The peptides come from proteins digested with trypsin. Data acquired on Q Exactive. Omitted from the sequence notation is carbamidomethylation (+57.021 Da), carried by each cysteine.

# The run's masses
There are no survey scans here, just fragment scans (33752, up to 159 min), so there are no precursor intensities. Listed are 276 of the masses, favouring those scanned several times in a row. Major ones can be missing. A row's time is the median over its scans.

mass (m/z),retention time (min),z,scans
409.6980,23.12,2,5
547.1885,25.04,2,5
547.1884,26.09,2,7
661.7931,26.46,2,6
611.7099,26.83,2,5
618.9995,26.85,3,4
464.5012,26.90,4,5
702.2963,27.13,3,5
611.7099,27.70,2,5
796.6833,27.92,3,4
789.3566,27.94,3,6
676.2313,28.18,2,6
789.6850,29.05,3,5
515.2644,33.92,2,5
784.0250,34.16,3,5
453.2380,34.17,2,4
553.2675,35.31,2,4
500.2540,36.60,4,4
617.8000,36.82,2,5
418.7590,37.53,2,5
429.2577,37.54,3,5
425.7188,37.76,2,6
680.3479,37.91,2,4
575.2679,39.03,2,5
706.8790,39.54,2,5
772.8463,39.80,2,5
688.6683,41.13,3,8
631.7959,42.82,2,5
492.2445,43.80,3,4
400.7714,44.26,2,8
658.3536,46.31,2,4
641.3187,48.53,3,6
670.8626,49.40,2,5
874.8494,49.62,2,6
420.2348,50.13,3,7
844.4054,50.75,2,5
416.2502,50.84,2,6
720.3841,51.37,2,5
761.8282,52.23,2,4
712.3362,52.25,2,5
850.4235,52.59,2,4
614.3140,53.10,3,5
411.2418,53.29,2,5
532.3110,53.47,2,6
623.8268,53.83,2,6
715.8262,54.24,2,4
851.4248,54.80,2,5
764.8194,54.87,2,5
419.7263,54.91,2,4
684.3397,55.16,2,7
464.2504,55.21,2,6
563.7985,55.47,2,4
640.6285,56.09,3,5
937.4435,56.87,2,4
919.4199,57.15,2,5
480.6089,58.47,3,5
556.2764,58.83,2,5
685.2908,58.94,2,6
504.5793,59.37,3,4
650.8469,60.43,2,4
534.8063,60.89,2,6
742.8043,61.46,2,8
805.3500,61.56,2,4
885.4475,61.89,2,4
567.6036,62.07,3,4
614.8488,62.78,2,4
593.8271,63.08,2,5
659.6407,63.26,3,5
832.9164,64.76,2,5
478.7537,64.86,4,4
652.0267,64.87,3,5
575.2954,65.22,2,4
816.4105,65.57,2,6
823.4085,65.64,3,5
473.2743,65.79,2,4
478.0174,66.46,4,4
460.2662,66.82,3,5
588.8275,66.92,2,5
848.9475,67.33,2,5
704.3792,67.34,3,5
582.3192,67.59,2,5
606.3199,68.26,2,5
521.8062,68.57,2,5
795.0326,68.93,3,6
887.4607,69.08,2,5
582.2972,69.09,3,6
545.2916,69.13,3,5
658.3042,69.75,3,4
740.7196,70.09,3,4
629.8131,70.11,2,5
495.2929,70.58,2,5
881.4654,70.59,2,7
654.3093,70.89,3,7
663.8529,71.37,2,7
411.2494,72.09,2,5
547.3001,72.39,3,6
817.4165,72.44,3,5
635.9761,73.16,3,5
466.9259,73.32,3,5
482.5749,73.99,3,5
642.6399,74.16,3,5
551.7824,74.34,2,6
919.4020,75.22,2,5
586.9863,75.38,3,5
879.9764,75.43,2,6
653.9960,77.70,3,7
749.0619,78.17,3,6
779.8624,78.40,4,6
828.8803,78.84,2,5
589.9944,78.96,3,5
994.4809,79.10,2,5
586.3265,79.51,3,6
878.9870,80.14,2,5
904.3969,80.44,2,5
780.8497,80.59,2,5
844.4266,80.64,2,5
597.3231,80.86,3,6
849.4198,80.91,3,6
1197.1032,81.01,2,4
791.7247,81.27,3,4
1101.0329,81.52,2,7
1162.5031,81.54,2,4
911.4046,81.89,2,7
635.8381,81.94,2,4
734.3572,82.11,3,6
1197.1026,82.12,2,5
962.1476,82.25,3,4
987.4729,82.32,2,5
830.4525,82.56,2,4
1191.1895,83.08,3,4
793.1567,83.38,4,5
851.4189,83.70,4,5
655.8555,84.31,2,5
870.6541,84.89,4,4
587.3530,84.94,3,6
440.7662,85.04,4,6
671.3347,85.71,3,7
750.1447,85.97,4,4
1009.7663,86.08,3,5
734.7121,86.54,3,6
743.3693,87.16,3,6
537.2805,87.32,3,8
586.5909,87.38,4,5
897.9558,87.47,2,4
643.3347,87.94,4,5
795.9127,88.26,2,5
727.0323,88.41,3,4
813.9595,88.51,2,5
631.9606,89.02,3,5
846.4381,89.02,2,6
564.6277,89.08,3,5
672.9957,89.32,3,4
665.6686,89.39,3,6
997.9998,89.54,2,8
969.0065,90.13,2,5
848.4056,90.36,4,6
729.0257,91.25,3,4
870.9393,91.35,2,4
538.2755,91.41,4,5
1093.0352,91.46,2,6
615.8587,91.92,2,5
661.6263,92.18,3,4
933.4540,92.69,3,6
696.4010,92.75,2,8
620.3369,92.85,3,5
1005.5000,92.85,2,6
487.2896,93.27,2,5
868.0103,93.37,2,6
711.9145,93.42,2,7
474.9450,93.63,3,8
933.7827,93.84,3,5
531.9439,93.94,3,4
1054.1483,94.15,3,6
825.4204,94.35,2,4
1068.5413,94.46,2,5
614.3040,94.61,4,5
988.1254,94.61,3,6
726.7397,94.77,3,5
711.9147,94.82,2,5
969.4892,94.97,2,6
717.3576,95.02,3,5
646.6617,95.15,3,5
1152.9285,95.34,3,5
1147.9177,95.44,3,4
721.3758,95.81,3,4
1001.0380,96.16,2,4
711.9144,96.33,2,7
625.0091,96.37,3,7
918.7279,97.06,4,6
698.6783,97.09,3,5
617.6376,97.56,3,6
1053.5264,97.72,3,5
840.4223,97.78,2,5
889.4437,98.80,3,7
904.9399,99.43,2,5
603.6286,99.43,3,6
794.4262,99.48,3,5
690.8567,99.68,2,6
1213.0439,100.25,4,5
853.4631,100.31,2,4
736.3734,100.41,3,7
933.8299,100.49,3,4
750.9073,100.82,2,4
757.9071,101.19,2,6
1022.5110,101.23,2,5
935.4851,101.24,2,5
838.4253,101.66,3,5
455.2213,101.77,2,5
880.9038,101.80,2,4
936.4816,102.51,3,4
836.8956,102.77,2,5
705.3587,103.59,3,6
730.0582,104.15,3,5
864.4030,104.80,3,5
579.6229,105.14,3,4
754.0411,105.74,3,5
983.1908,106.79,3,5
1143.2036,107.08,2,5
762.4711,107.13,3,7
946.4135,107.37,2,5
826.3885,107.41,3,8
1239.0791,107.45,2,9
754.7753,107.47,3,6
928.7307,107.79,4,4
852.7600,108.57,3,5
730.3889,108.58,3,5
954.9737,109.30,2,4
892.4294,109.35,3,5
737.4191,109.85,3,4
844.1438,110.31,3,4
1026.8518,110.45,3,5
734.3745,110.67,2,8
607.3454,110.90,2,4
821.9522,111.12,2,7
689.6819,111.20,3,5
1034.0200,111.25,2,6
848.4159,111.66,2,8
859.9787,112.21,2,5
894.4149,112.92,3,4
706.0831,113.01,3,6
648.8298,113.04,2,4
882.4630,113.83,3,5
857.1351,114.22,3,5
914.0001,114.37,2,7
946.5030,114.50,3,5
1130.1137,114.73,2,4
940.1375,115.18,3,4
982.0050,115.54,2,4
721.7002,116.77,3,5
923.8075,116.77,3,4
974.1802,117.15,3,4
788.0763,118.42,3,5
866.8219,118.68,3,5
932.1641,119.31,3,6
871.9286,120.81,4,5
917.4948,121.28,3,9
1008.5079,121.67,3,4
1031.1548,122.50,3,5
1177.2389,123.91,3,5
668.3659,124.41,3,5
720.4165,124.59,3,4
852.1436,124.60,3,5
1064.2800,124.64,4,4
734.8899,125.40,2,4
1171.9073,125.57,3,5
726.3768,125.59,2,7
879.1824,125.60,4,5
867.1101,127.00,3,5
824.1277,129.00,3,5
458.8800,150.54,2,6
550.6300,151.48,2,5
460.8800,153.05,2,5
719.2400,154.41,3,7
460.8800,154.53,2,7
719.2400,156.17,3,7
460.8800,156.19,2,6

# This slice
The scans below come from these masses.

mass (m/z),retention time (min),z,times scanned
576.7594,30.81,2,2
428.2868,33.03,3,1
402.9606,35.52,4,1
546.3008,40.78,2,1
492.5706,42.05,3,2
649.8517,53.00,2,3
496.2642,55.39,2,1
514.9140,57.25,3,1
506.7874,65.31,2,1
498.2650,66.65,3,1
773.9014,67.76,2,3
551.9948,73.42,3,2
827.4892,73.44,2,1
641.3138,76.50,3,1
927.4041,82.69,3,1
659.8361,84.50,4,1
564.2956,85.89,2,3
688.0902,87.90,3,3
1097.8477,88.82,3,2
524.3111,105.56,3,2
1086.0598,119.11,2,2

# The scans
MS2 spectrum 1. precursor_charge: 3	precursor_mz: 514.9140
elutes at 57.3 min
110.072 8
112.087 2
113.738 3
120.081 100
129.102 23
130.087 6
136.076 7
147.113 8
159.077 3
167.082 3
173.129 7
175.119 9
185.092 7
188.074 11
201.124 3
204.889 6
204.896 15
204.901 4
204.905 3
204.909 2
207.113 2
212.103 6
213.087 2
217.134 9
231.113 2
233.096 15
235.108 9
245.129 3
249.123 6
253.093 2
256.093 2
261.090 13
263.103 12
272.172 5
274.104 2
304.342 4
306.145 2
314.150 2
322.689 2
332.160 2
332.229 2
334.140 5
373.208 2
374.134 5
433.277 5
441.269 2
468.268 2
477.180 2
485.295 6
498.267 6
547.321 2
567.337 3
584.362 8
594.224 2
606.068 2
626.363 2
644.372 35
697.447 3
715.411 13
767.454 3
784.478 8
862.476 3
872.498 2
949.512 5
First choice: MEFDASFAPNTGKK (0.99)
Peak assignments: 147.11 -> y1, 332.23 -> y3, 433.28 -> y4, 547.32 -> y5, 644.37 -> y6, 322.69 -> y6²⁺, 715.41 -> y7, 862.48 -> y8, 949.51 -> y9, 261.09 -> b2, 594.22 -> b5, 129.10 -> y1-H2O, 130.09 -> y1-NH3, 626.36 -> y6-H2O, 233.10 -> a2, 159.08 -> int. AS, 207.11 -> int. SF-CO, 212.10 -> int. PN, 235.11 -> int. SF, 256.09 -> int. DAS-H2O, 263.10 -> int. FD, 274.10 -> int. DAS, 306.15 -> int. ASF, 334.14 -> int. FDA, 498.27 -> int. PNTGK, 120.08 -> immonium F

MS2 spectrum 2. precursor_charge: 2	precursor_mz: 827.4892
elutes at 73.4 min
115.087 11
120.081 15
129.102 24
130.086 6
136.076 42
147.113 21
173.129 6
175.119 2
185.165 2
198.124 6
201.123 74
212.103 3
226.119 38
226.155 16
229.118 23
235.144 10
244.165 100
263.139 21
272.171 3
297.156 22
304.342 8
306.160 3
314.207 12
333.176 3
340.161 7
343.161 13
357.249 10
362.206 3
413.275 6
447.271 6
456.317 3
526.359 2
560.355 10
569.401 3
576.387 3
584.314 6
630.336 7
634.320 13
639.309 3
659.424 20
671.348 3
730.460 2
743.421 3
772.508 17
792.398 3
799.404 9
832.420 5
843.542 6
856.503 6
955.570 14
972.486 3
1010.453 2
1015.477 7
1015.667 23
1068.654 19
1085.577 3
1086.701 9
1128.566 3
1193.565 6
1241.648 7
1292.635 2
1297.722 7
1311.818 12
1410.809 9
First choice: DINPQAPVHILVIPK (0.99)
Peak assignments: 147.11 -> y1, 244.17 -> y2, 357.25 -> y3, 456.32 -> y4, 569.40 -> y5, 1015.67 -> y9, 1086.70 -> y10, 1311.82 -> y12, 229.12 -> b2, 343.16 -> b3, 639.31 -> b6, 972.49 -> b9, 1085.58 -> b10, 1297.72 -> b12, 1410.81 -> b13, 129.10 -> y1-H2O, 130.09 -> y1-NH3, 226.16 -> y2-H2O, 201.12 -> a2, 198.12 -> int. PQ-CO, 212.10 -> int. NP, 226.12 -> int. PQ, 297.16 -> int. PQA, 340.16 -> int. NPQ, 447.27 -> int. PVHI, 560.36 -> int. PVHIL, 630.34 -> int. PQAPVH, 659.42 -> int. PVHILV

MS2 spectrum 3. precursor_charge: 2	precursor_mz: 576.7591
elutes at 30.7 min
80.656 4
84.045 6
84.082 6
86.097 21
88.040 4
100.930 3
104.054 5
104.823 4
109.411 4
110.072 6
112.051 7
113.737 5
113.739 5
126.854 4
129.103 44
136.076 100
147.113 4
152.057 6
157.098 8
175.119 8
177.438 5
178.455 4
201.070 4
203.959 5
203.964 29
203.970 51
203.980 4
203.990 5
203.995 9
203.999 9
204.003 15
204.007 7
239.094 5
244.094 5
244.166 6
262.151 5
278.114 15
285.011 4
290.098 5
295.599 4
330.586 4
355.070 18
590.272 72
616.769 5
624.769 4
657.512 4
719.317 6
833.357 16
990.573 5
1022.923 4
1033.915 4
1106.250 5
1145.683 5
First choice: GVYNEPACSR (0.90)
Peak assignments: 175.12 -> y1, 262.15 -> y2, 590.27 -> y5, 719.32 -> y6, 833.36 -> y7, 157.10 -> b2, 129.10 -> a2, 244.09 -> int. NE, 278.11 -> int. YN, 84.05 -> immonium E-H2O, 136.08 -> immonium Y

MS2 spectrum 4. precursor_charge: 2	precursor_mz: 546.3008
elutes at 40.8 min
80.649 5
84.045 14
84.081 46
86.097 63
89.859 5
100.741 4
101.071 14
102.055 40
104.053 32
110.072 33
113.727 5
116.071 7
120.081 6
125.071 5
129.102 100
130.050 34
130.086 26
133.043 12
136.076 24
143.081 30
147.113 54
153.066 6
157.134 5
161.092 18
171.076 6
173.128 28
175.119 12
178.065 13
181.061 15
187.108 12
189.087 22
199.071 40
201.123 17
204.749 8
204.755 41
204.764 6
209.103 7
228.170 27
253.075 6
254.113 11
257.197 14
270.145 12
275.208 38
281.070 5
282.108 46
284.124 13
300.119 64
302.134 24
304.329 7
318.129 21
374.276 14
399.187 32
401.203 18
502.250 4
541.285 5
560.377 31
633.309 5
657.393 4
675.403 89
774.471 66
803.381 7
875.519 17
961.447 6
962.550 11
First choice: [Acetyl]-SSTVDSVVKK (0.99)
Peak assignments: 147.11 -> y1, 275.21 -> y2, 374.28 -> y3, 560.38 -> y5, 675.40 -> y6, 774.47 -> y7, 875.52 -> y8, 962.55 -> y9, 130.05 -> b1, 318.13 -> b3, 129.10 -> y1-H2O, 130.09 -> y1-NH3, 257.20 -> y2-H2O, 657.39 -> y6-H2O, 199.07 -> b2-H2O, 300.12 -> b3-H2O, 399.19 -> b4-H2O, 102.06 -> a1, 189.09 -> a2, 173.13 -> int. TV-CO, 187.11 -> int. SV, 201.12 -> int. TV, 228.17 -> int. VK, 284.12 -> int. VDS-H2O, 302.13 -> int. VDS, 401.20 -> int. VDSV, 84.08 -> immonium K-NH3

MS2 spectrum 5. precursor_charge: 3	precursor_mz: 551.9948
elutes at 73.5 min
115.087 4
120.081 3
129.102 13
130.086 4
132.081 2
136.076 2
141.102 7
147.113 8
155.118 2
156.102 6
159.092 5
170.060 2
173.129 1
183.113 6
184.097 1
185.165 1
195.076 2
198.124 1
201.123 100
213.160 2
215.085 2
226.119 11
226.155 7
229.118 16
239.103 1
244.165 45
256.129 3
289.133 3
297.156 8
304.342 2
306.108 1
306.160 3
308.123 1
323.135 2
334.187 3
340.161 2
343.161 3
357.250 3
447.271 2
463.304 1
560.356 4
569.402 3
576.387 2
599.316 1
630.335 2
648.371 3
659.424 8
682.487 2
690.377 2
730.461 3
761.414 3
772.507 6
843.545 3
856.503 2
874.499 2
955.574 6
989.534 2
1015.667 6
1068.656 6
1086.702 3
The same neutral mass as scan 2, at another charge and at about the same time. Recurring here: scan 2's b2, b3, y1, y2, y3, y5, y9 and y10.
First choice: DINPQAPVHILVIPK (0.99)
Peak assignments: 147.11 -> y1, 244.17 -> y2, 357.25 -> y3, 569.40 -> y5, 682.49 -> y6, 1015.67 -> y9, 1086.70 -> y10, 229.12 -> b2, 343.16 -> b3, 129.10 -> y1-H2O, 130.09 -> y1-NH3, 226.16 -> y2-H2O, 201.12 -> a2, 185.17 -> int. LV-CO, 198.12 -> int. PQ-CO, 213.16 -> int. LV, 226.12 -> int. PQ, 297.16 -> int. PQA, 334.19 -> int. PVH, 340.16 -> int. NPQ, 447.27 -> int. PVHI, 463.30 -> int. VHIL, 560.36 -> int. PVHIL, 630.34 -> int. PQAPVH, 659.42 -> int. PVHILV

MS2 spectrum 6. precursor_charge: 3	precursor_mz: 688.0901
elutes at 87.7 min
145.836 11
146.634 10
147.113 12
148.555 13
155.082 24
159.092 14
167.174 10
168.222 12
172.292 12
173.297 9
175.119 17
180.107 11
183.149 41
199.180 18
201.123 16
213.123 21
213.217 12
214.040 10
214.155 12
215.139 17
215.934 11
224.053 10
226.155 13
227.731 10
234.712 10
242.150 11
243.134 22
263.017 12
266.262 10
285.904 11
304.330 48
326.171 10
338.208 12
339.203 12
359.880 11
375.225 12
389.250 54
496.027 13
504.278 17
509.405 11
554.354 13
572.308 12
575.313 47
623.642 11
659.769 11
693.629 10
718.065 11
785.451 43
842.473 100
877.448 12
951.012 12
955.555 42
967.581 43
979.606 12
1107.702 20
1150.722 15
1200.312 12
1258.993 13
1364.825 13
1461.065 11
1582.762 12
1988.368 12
First choice: KPGFIRPVVLLGPIADITR (0.99)
Peak assignments: 175.12 -> y1, 389.25 -> y3, 504.28 -> y4, 575.31 -> y5, 785.45 -> y7, 842.47 -> y8, 955.56 -> y9, 967.58 -> y18²⁺, 226.16 -> b2, 1107.70 -> b10, 554.35 -> b10²⁺, 339.20 -> int. GPIA

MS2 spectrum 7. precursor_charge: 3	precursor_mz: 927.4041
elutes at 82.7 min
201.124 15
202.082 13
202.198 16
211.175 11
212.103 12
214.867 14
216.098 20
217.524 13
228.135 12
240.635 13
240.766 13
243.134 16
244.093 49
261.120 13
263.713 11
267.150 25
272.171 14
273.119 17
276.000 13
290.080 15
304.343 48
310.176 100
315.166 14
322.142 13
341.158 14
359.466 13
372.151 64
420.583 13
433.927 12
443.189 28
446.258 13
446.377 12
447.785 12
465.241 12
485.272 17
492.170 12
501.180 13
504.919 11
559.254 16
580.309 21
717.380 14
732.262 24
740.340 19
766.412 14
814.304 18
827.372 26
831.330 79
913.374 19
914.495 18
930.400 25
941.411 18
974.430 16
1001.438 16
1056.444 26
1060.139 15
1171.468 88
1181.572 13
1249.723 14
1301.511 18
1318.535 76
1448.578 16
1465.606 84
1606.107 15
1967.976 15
First choice: NEQACEVVASNIFFDDNSCGNVYK (0.99)
Peak assignments: 310.18 -> y2, 580.31 -> y5, 740.34 -> y6, 827.37 -> y7, 941.41 -> y8, 1056.44 -> y9, 1171.47 -> y10, 1318.54 -> y11, 1465.61 -> y12, 244.09 -> b2, 372.15 -> b3, 443.19 -> b4, 732.26 -> b6, 831.33 -> b7, 930.40 -> b8, 1001.44 -> b9, 1301.51 -> y11-NH3, 1448.58 -> y12-NH3, 814.30 -> b7-NH3, 913.37 -> b8-NH3, 216.10 -> a2, 202.08 -> int. SN, 228.14 -> int. NI, 273.12 -> int. ASN, 290.08 -> int. CE, 315.17 -> int. SNI, 492.17 -> int. FDDN

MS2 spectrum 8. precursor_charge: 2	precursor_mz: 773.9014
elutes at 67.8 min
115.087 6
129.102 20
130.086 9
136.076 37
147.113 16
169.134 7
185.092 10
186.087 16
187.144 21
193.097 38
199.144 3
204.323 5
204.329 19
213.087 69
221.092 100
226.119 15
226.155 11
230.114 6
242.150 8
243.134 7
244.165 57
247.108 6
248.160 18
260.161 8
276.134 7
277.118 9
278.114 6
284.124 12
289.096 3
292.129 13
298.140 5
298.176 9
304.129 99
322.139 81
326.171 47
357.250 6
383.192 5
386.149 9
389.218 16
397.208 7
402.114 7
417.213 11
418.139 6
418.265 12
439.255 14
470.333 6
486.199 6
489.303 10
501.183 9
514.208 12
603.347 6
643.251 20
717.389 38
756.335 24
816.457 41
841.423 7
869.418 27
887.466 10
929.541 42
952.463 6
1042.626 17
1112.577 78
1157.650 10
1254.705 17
First choice: GYTIPQCQELLPK (0.99)
Peak assignments: 147.11 -> y1, 244.17 -> y2, 357.25 -> y3, 470.33 -> y4, 887.47 -> y7, 1112.58 -> y9, 221.09 -> b2, 322.14 -> b3, 129.10 -> y1-H2O, 130.09 -> y1-NH3, 226.16 -> y2-H2O, 304.13 -> b3-H2O, 417.21 -> b4-H2O, 193.10 -> a2, 226.12 -> int. PQ, 243.13 -> int. EL, 289.10 -> int. QC, 386.15 -> int. PQC, 418.14 -> int. CQE, 514.21 -> int. PQCQ, 643.25 -> int. PQCQE, 756.34 -> int. PQCQEL, 136.08 -> immonium Y

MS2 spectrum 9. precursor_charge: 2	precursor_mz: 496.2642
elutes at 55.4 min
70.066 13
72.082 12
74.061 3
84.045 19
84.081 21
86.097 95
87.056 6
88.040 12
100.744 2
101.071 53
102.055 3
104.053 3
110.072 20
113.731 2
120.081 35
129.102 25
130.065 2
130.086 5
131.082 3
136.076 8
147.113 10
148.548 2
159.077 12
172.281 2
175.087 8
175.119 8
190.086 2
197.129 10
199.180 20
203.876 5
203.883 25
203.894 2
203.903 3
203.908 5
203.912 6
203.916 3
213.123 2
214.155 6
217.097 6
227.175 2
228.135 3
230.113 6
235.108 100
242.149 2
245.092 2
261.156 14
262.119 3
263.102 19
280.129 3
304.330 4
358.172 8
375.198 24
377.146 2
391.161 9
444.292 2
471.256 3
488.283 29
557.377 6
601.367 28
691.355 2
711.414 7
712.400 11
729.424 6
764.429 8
First choice: DFQIINGGK (0.99)
Peak assignments: 147.11 -> y1, 261.16 -> y3, 375.20 -> y4, 488.28 -> y5, 601.37 -> y6, 729.42 -> y7, 263.10 -> b2, 391.16 -> b3, 129.10 -> y1-H2O, 130.09 -> y1-NH3, 358.17 -> y4-NH3, 471.26 -> y5-NH3, 712.40 -> y7-NH3, 245.09 -> b2-H2O, 88.04 -> a1, 235.11 -> a2, 199.18 -> int. II-CO, 214.16 -> int. QI-CO, 227.18 -> int. II, 228.14 -> int. IN, 242.15 -> int. QI, 84.05 -> immonium Q-NH3, 84.08 -> immonium K-NH3, 86.10 -> immonium L/I, 87.06 -> immonium N, 101.07 -> immonium Q, 120.08 -> immonium F

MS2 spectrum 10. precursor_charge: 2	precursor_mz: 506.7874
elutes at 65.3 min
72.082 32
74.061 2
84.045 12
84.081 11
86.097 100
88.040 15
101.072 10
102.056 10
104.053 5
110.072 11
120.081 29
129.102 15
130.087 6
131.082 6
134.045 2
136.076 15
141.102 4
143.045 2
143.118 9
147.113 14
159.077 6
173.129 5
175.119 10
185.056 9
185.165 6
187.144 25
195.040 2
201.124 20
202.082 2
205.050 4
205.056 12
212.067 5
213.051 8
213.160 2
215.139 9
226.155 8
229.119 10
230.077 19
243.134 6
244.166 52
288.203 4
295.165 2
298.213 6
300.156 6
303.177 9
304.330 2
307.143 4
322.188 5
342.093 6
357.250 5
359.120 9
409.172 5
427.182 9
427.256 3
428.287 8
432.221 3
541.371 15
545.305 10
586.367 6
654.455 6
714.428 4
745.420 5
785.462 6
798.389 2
First choice: DNELIALPK (0.99)
Peak assignments: 147.11 -> y1, 244.17 -> y2, 357.25 -> y3, 428.29 -> y4, 541.37 -> y5, 654.46 -> y6, 230.08 -> b2, 359.12 -> b3, 129.10 -> y1-H2O, 130.09 -> y1-NH3, 226.16 -> y2-H2O, 212.07 -> b2-H2O, 213.05 -> b2-NH3, 342.09 -> b3-NH3, 88.04 -> a1, 202.08 -> a2, 215.14 -> int. EL-CO, 243.13 -> int. EL, 298.21 -> int. LIA, 427.26 -> int. ELIA, 84.05 -> immonium E-H2O, 84.08 -> immonium K-NH3, 86.10 -> immonium L/I, 102.06 -> immonium E

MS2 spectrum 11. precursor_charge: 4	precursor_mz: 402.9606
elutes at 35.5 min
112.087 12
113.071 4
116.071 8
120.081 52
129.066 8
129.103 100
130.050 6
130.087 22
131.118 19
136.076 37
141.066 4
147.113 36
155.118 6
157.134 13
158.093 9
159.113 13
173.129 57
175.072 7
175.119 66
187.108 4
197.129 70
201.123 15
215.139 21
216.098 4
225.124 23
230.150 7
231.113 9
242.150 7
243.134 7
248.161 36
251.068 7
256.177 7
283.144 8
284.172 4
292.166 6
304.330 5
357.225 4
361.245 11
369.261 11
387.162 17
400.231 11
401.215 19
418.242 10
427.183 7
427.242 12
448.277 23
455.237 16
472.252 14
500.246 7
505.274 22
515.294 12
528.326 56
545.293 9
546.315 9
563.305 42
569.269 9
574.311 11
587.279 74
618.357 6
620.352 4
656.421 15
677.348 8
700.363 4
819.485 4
First choice: SLRDDISQHRPER (0.99)
Peak assignments: 175.12 -> y1, 401.22 -> y3, 455.24 -> y7²⁺, 201.12 -> b2, 357.23 -> b3, 472.25 -> b4, 587.28 -> b5, 700.36 -> b6, 158.09 -> y1-NH3, 677.35 -> y5-NH3, 569.27 -> b5-H2O, 173.13 -> a2, 387.16 -> int. RDD, 500.25 -> int. LRDD, 112.09 -> immonium R-NH3

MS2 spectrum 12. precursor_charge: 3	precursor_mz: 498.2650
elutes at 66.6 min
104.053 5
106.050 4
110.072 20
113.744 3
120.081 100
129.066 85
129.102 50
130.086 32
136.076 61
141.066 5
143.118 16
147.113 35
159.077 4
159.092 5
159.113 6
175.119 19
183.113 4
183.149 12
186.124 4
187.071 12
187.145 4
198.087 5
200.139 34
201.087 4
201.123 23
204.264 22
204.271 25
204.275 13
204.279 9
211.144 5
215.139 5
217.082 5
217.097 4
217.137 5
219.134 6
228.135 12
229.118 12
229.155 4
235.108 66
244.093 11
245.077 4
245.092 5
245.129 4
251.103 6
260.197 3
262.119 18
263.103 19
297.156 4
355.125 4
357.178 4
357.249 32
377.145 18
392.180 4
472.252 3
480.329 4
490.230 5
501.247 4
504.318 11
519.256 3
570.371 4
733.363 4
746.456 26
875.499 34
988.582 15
First choice: GADFNLEGGKFPIK (0.99)
Peak assignments: 147.11 -> y1, 260.20 -> y2, 357.25 -> y3, 504.32 -> y4, 746.46 -> y7, 875.50 -> y8, 988.58 -> y9, 129.07 -> b2, 244.09 -> b3, 129.10 -> y1-H2O, 130.09 -> y1-NH3, 357.18 -> int. NLE, 377.15 -> int. DFN, 490.23 -> int. DFNL, 120.08 -> immonium F

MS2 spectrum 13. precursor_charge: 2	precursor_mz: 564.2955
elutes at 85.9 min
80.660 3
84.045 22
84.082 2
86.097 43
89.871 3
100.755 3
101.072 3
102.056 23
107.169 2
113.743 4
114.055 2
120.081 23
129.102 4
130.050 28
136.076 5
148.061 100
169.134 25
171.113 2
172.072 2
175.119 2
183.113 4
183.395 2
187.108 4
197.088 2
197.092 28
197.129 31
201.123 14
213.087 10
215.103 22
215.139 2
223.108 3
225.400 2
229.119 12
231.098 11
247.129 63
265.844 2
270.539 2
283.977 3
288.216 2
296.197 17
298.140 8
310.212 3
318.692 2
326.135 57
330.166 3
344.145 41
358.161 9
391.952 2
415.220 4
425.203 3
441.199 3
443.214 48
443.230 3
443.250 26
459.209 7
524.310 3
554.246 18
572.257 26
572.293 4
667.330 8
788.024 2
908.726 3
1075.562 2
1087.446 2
First choice: unidentified

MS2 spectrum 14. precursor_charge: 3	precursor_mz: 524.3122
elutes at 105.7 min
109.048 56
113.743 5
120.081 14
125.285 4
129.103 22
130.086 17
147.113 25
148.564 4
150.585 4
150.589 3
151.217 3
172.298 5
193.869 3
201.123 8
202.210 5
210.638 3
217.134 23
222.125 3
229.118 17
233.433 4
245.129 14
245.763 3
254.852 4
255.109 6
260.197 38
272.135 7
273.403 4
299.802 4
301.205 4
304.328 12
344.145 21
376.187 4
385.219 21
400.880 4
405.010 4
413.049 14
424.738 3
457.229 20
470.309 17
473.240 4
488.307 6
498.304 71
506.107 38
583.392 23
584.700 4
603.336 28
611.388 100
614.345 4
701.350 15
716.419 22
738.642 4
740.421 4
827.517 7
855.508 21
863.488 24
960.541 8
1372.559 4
First choice: DRLILPFLDLDIK (0.99)
Peak assignments: 147.11 -> y1, 260.20 -> y2, 488.31 -> y4, 603.34 -> y5, 716.42 -> y6, 863.49 -> y7, 960.54 -> y8, 272.14 -> b2, 385.22 -> b3, 498.30 -> b4, 611.39 -> b5, 855.51 -> b7, 129.10 -> y1-H2O, 130.09 -> y1-NH3, 255.11 -> b2-NH3, 470.31 -> a4, 583.39 -> a5, 827.52 -> a7, 201.12 -> int. LD-CO, 217.13 -> int. PF-CO, 229.12 -> int. LD, 245.13 -> int. PF, 344.15 -> int. DLD, 376.19 -> int. FLD, 457.23 -> int. LDLD, 473.24 -> int. PFLD, 701.35 -> int. PFLDLD, 120.08 -> immonium F

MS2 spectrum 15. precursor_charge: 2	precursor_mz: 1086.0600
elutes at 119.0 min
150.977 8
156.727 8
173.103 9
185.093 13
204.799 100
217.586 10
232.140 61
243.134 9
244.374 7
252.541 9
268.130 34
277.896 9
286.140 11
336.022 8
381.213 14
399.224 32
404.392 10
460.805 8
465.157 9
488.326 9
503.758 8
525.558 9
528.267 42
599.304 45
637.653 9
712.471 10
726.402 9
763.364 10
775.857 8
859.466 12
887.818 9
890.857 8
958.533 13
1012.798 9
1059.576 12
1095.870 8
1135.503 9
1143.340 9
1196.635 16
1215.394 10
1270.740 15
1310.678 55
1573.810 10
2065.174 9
First choice: [Acetyl]-AATLEAYVNHTVAVITQDGR (0.99)
Peak assignments: 232.14 -> y2, 859.47 -> y8, 958.53 -> y9, 1059.58 -> y10, 1196.64 -> y11, 1310.68 -> y12, 185.09 -> b2, 286.14 -> b3, 399.22 -> b4, 528.27 -> b5, 599.30 -> b6, 268.13 -> b3-H2O, 381.21 -> b4-H2O, 243.13 -> int. LE

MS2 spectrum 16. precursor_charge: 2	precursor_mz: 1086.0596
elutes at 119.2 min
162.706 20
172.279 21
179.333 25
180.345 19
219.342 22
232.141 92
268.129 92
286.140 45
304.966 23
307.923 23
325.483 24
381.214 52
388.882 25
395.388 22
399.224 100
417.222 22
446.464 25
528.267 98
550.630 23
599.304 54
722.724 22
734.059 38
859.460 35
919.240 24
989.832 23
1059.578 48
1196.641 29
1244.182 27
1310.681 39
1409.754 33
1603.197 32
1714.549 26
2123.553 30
Same precursor as scan 15 and at about the same time. The peaks in common include scan 15's b4, b5, b6, y2, y8, y10, y11 and y12.
First choice: [Acetyl]-AATLEAYVNHTVAVITQDGR (0.99)
Peak assignments: 232.14 -> y2, 859.46 -> y8, 1059.58 -> y10, 1196.64 -> y11, 1310.68 -> y12, 1409.75 -> y13, 286.14 -> b3, 399.22 -> b4, 528.27 -> b5, 599.30 -> b6, 268.13 -> b3-H2O, 381.21 -> b4-H2O

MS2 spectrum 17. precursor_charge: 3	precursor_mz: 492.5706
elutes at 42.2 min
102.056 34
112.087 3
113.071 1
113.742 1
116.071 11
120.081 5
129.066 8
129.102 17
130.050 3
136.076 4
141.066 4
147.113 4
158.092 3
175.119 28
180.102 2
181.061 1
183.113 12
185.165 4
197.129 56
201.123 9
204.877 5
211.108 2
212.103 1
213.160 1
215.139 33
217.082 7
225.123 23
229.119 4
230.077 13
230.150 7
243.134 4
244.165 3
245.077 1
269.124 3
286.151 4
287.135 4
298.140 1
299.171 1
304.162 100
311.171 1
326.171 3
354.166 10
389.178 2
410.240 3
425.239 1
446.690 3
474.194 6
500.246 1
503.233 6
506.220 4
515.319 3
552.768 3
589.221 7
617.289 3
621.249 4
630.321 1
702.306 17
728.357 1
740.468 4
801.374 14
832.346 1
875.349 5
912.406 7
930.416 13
First choice: ELEVIDRDSDER (0.99)
Peak assignments: 175.12 -> y1, 304.16 -> y2, 506.22 -> y4, 621.25 -> y5, 389.18 -> y6²⁺, 446.69 -> y7²⁺, 503.23 -> y8²⁺, 552.77 -> y9²⁺, 617.29 -> y10²⁺, 243.13 -> b2, 158.09 -> y1-NH3, 286.15 -> y2-H2O, 287.14 -> y2-NH3, 875.35 -> y7-NH3, 225.12 -> b2-H2O, 354.17 -> b3-H2O, 102.06 -> a1, 215.14 -> a2, 185.17 -> int. VI-CO, 201.12 -> int. EV-CO, 211.11 -> int. EV-H2O, 213.16 -> int. VI, 217.08 -> int. DE-CO, 229.12 -> int. EV, 245.08 -> int. DE, 474.19 -> int. DRDS, 500.25 -> int. IDRD, 112.09 -> immonium R-NH3

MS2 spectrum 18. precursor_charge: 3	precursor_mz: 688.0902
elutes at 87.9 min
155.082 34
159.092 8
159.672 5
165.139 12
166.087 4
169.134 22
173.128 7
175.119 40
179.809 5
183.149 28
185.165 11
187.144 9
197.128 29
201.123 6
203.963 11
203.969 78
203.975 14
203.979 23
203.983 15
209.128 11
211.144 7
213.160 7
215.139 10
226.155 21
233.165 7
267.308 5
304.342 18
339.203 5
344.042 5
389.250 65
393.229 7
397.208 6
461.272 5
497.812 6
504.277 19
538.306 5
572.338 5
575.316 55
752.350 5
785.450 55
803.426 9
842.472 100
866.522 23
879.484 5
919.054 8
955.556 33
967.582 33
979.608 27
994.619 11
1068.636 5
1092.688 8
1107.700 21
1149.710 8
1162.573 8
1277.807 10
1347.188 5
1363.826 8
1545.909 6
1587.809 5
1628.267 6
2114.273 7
Same precursor as scan 6 and at about the same time. Recurring here: that scan's y1, y3, y4, y5, y7, y8, y9 and y18²⁺.
First choice: KPGFIRPVVLLGPIADITR (0.99)
Peak assignments: 175.12 -> y1, 389.25 -> y3, 504.28 -> y4, 575.32 -> y5, 785.45 -> y7, 393.23 -> y7²⁺, 842.47 -> y8, 955.56 -> y9, 1068.64 -> y10, 1363.83 -> y13, 919.05 -> y17²⁺, 967.58 -> y18²⁺, 226.16 -> b2, 994.62 -> b9, 497.81 -> b9²⁺, 1107.70 -> b10, 1277.81 -> b12, 209.13 -> b2-NH3, 155.08 -> int. PG, 169.13 -> int. PV-CO, 183.15 -> int. PI-CO, 185.17 -> int. VL-CO, 187.14 -> int. IT-CO, 197.13 -> int. PV, 211.14 -> int. PI, 213.16 -> int. VL, 215.14 -> int. IT, 339.20 -> int. GPIA, 397.21 -> int. PIAD

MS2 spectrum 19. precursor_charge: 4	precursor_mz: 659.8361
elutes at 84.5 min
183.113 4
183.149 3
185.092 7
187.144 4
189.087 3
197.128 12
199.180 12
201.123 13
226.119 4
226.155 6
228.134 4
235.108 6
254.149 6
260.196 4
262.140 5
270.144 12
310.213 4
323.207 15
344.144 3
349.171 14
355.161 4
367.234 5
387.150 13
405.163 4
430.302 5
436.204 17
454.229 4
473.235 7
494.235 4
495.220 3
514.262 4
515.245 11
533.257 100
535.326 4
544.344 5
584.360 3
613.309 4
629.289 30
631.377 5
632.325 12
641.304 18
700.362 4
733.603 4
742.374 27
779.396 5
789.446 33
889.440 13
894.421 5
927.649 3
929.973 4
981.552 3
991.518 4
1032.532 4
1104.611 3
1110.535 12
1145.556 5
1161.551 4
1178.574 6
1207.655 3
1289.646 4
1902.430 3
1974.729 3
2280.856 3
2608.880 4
First choice: ERLDDLFTGNKPVGLSDFVPSSDK (0.99)
Peak assignments: 262.14 -> y2, 349.17 -> y3, 436.20 -> y4, 533.26 -> y5, 632.33 -> y6, 779.40 -> y7, 894.42 -> y8, 514.26 -> b4, 629.29 -> b5, 742.37 -> b6, 889.44 -> b7, 1161.55 -> b10, 1289.65 -> b11, 515.25 -> y5-H2O, 1110.54 -> y21-H2O²⁺, 183.11 -> int. LS-H2O, 185.09 -> int. PS, 197.13 -> int. PV, 201.12 -> int. LS, 226.16 -> int. KP, 254.15 -> int. PVG, 344.14 -> int. LDD, 367.23 -> int. PVGL, 387.15 -> int. PSSD

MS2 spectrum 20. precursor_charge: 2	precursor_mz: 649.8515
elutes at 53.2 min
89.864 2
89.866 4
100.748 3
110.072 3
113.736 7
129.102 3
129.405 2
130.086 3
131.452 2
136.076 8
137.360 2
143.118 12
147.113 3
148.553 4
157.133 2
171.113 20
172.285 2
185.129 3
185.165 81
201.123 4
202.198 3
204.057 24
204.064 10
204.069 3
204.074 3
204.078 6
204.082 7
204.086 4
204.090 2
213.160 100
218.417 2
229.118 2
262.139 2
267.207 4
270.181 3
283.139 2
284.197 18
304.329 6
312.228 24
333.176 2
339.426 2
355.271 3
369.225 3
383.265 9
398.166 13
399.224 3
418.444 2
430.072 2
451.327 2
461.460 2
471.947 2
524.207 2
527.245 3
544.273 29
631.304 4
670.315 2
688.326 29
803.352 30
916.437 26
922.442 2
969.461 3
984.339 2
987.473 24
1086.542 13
First choice: VLVALDGSPNADK (0.99)
Peak assignments: 147.11 -> y1, 262.14 -> y2, 333.18 -> y3, 544.27 -> y5, 631.30 -> y6, 688.33 -> y7, 803.35 -> y8, 916.44 -> y9, 987.47 -> y10, 1086.54 -> y11, 213.16 -> b2, 312.23 -> b3, 383.27 -> b4, 129.10 -> y1-H2O, 130.09 -> y1-NH3, 527.25 -> y5-NH3, 670.32 -> y7-H2O, 969.46 -> y10-H2O, 185.17 -> a2, 355.27 -> a4, 143.12 -> int. VA-CO, 157.13 -> int. AL-CO, 171.11 -> int. VA, 185.13 -> int. AL, 201.12 -> int. LD-CO, 229.12 -> int. LD, 283.14 -> int. PNA, 284.20 -> int. LVA, 398.17 -> int. PNAD, 399.22 -> int. VALD

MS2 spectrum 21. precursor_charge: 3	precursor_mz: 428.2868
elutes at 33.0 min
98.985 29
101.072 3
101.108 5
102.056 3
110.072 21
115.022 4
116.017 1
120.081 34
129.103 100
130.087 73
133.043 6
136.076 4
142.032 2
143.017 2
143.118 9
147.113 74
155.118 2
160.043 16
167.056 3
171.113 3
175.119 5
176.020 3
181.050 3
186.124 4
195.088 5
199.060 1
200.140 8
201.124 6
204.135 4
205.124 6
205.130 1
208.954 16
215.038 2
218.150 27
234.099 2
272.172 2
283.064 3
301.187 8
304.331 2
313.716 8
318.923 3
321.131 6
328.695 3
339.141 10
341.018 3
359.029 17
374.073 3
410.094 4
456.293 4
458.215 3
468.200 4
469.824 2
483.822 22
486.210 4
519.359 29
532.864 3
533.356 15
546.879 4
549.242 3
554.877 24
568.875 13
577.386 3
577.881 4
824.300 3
First choice: no peptide assigned

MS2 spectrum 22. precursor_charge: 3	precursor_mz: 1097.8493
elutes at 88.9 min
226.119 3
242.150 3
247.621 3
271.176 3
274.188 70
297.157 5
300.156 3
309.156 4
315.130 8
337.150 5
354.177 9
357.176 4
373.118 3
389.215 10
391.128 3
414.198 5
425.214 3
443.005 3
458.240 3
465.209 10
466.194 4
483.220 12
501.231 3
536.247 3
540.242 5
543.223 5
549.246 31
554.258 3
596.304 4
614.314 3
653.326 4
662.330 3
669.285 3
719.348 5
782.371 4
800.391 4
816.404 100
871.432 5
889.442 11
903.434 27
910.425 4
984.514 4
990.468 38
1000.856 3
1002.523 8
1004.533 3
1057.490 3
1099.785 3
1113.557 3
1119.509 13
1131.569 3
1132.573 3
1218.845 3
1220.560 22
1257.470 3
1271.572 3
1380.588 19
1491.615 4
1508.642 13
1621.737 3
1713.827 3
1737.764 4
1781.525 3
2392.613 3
First choice: GAGIDSLGFAIEGPAQADIQCTESSPGICDVR (0.99)
Peak assignments: 274.19 -> y2, 389.22 -> y3, 549.25 -> y4, 662.33 -> y5, 719.35 -> y6, 816.40 -> y7, 903.43 -> y8, 990.47 -> y9, 1119.51 -> y10, 1220.56 -> y11, 1380.59 -> y12, 1508.64 -> y13, 1621.74 -> y14, 414.20 -> b5, 501.23 -> b6, 614.31 -> b7, 889.44 -> b10, 1002.52 -> b11, 1131.57 -> b12, 1491.62 -> y13-NH3, 483.22 -> b6-H2O, 596.30 -> b7-H2O, 653.33 -> b8-H2O, 800.39 -> b9-H2O, 871.43 -> b10-H2O, 984.51 -> b11-H2O, 1113.56 -> b12-H2O, 226.12 -> int. GPA, 242.15 -> int. IQ, 297.16 -> int. PAQ, 300.16 -> int. IEG, 315.13 -> int. QAD, 354.18 -> int. GPAQ, 357.18 -> int. DIQ, 373.12 -> int. CTE-H2O, 391.13 -> int. CTE, 543.22 -> int. PGICD, 1132.57 -> b12+i

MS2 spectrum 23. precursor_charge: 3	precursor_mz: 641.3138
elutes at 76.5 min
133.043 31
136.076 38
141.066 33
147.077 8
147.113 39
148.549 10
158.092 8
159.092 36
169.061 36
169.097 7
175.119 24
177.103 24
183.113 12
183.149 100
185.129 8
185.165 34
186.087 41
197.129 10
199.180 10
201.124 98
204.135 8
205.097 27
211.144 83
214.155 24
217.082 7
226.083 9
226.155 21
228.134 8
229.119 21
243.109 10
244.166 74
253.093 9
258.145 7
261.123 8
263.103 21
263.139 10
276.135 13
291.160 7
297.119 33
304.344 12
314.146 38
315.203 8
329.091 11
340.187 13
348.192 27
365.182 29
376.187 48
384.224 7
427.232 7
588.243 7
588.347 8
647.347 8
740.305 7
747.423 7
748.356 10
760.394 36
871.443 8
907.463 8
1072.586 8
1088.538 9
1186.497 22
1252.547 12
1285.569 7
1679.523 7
First choice: ANQLPLVTEFNDENAPK + a sodium ion in place of a proton (+21.982 Da) (site open) (0.90)
Peak assignments: 147.11 -> y1, 244.17 -> y2, 315.20 -> y3, 1186.50 -> y10, 1285.57 -> y11, 748.36 -> y13²⁺, 186.09 -> b2, 314.15 -> b3, 427.23 -> b4, 226.16 -> y2-H2O, 169.06 -> b2-NH3, 297.12 -> b3-NH3, 158.09 -> a2

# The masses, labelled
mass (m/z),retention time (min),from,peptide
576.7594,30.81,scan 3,GVYNEPACSR
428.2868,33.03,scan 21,unknown
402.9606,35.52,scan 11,SLRDDISQHRPER
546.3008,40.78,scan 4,[Acetyl]-SSTVDSVVKK
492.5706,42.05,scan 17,ELEVIDRDSDER
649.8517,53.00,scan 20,VLVALDGSPNADK
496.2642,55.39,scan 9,DFQIINGGK
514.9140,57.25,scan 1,MEFDASFAPNTGKK
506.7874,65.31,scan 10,DNELIALPK
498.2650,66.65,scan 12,GADFNLEGGKFPIK
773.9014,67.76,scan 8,GYTIPQCQELLPK
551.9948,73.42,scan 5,DINPQAPVHILVIPK
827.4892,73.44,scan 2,DINPQAPVHILVIPK
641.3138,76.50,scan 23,ANQLPLVTEFNDENAPK with a sodium ion in place of a proton (+21.982 Da); the site is not settled
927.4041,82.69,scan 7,NEQACEVVASNIFFDDNSCGNVYK
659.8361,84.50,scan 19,ERLDDLFTGNKPVGLSDFVPSSDK
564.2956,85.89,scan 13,unknown
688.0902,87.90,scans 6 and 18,KPGFIRPVVLLGPIADITR
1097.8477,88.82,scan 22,GAGIDSLGFAIEGPAQADIQCTESSPGICDVR
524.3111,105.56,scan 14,DRLILPFLDLDIK
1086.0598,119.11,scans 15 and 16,[Acetyl]-AATLEAYVNHTVAVITQDGR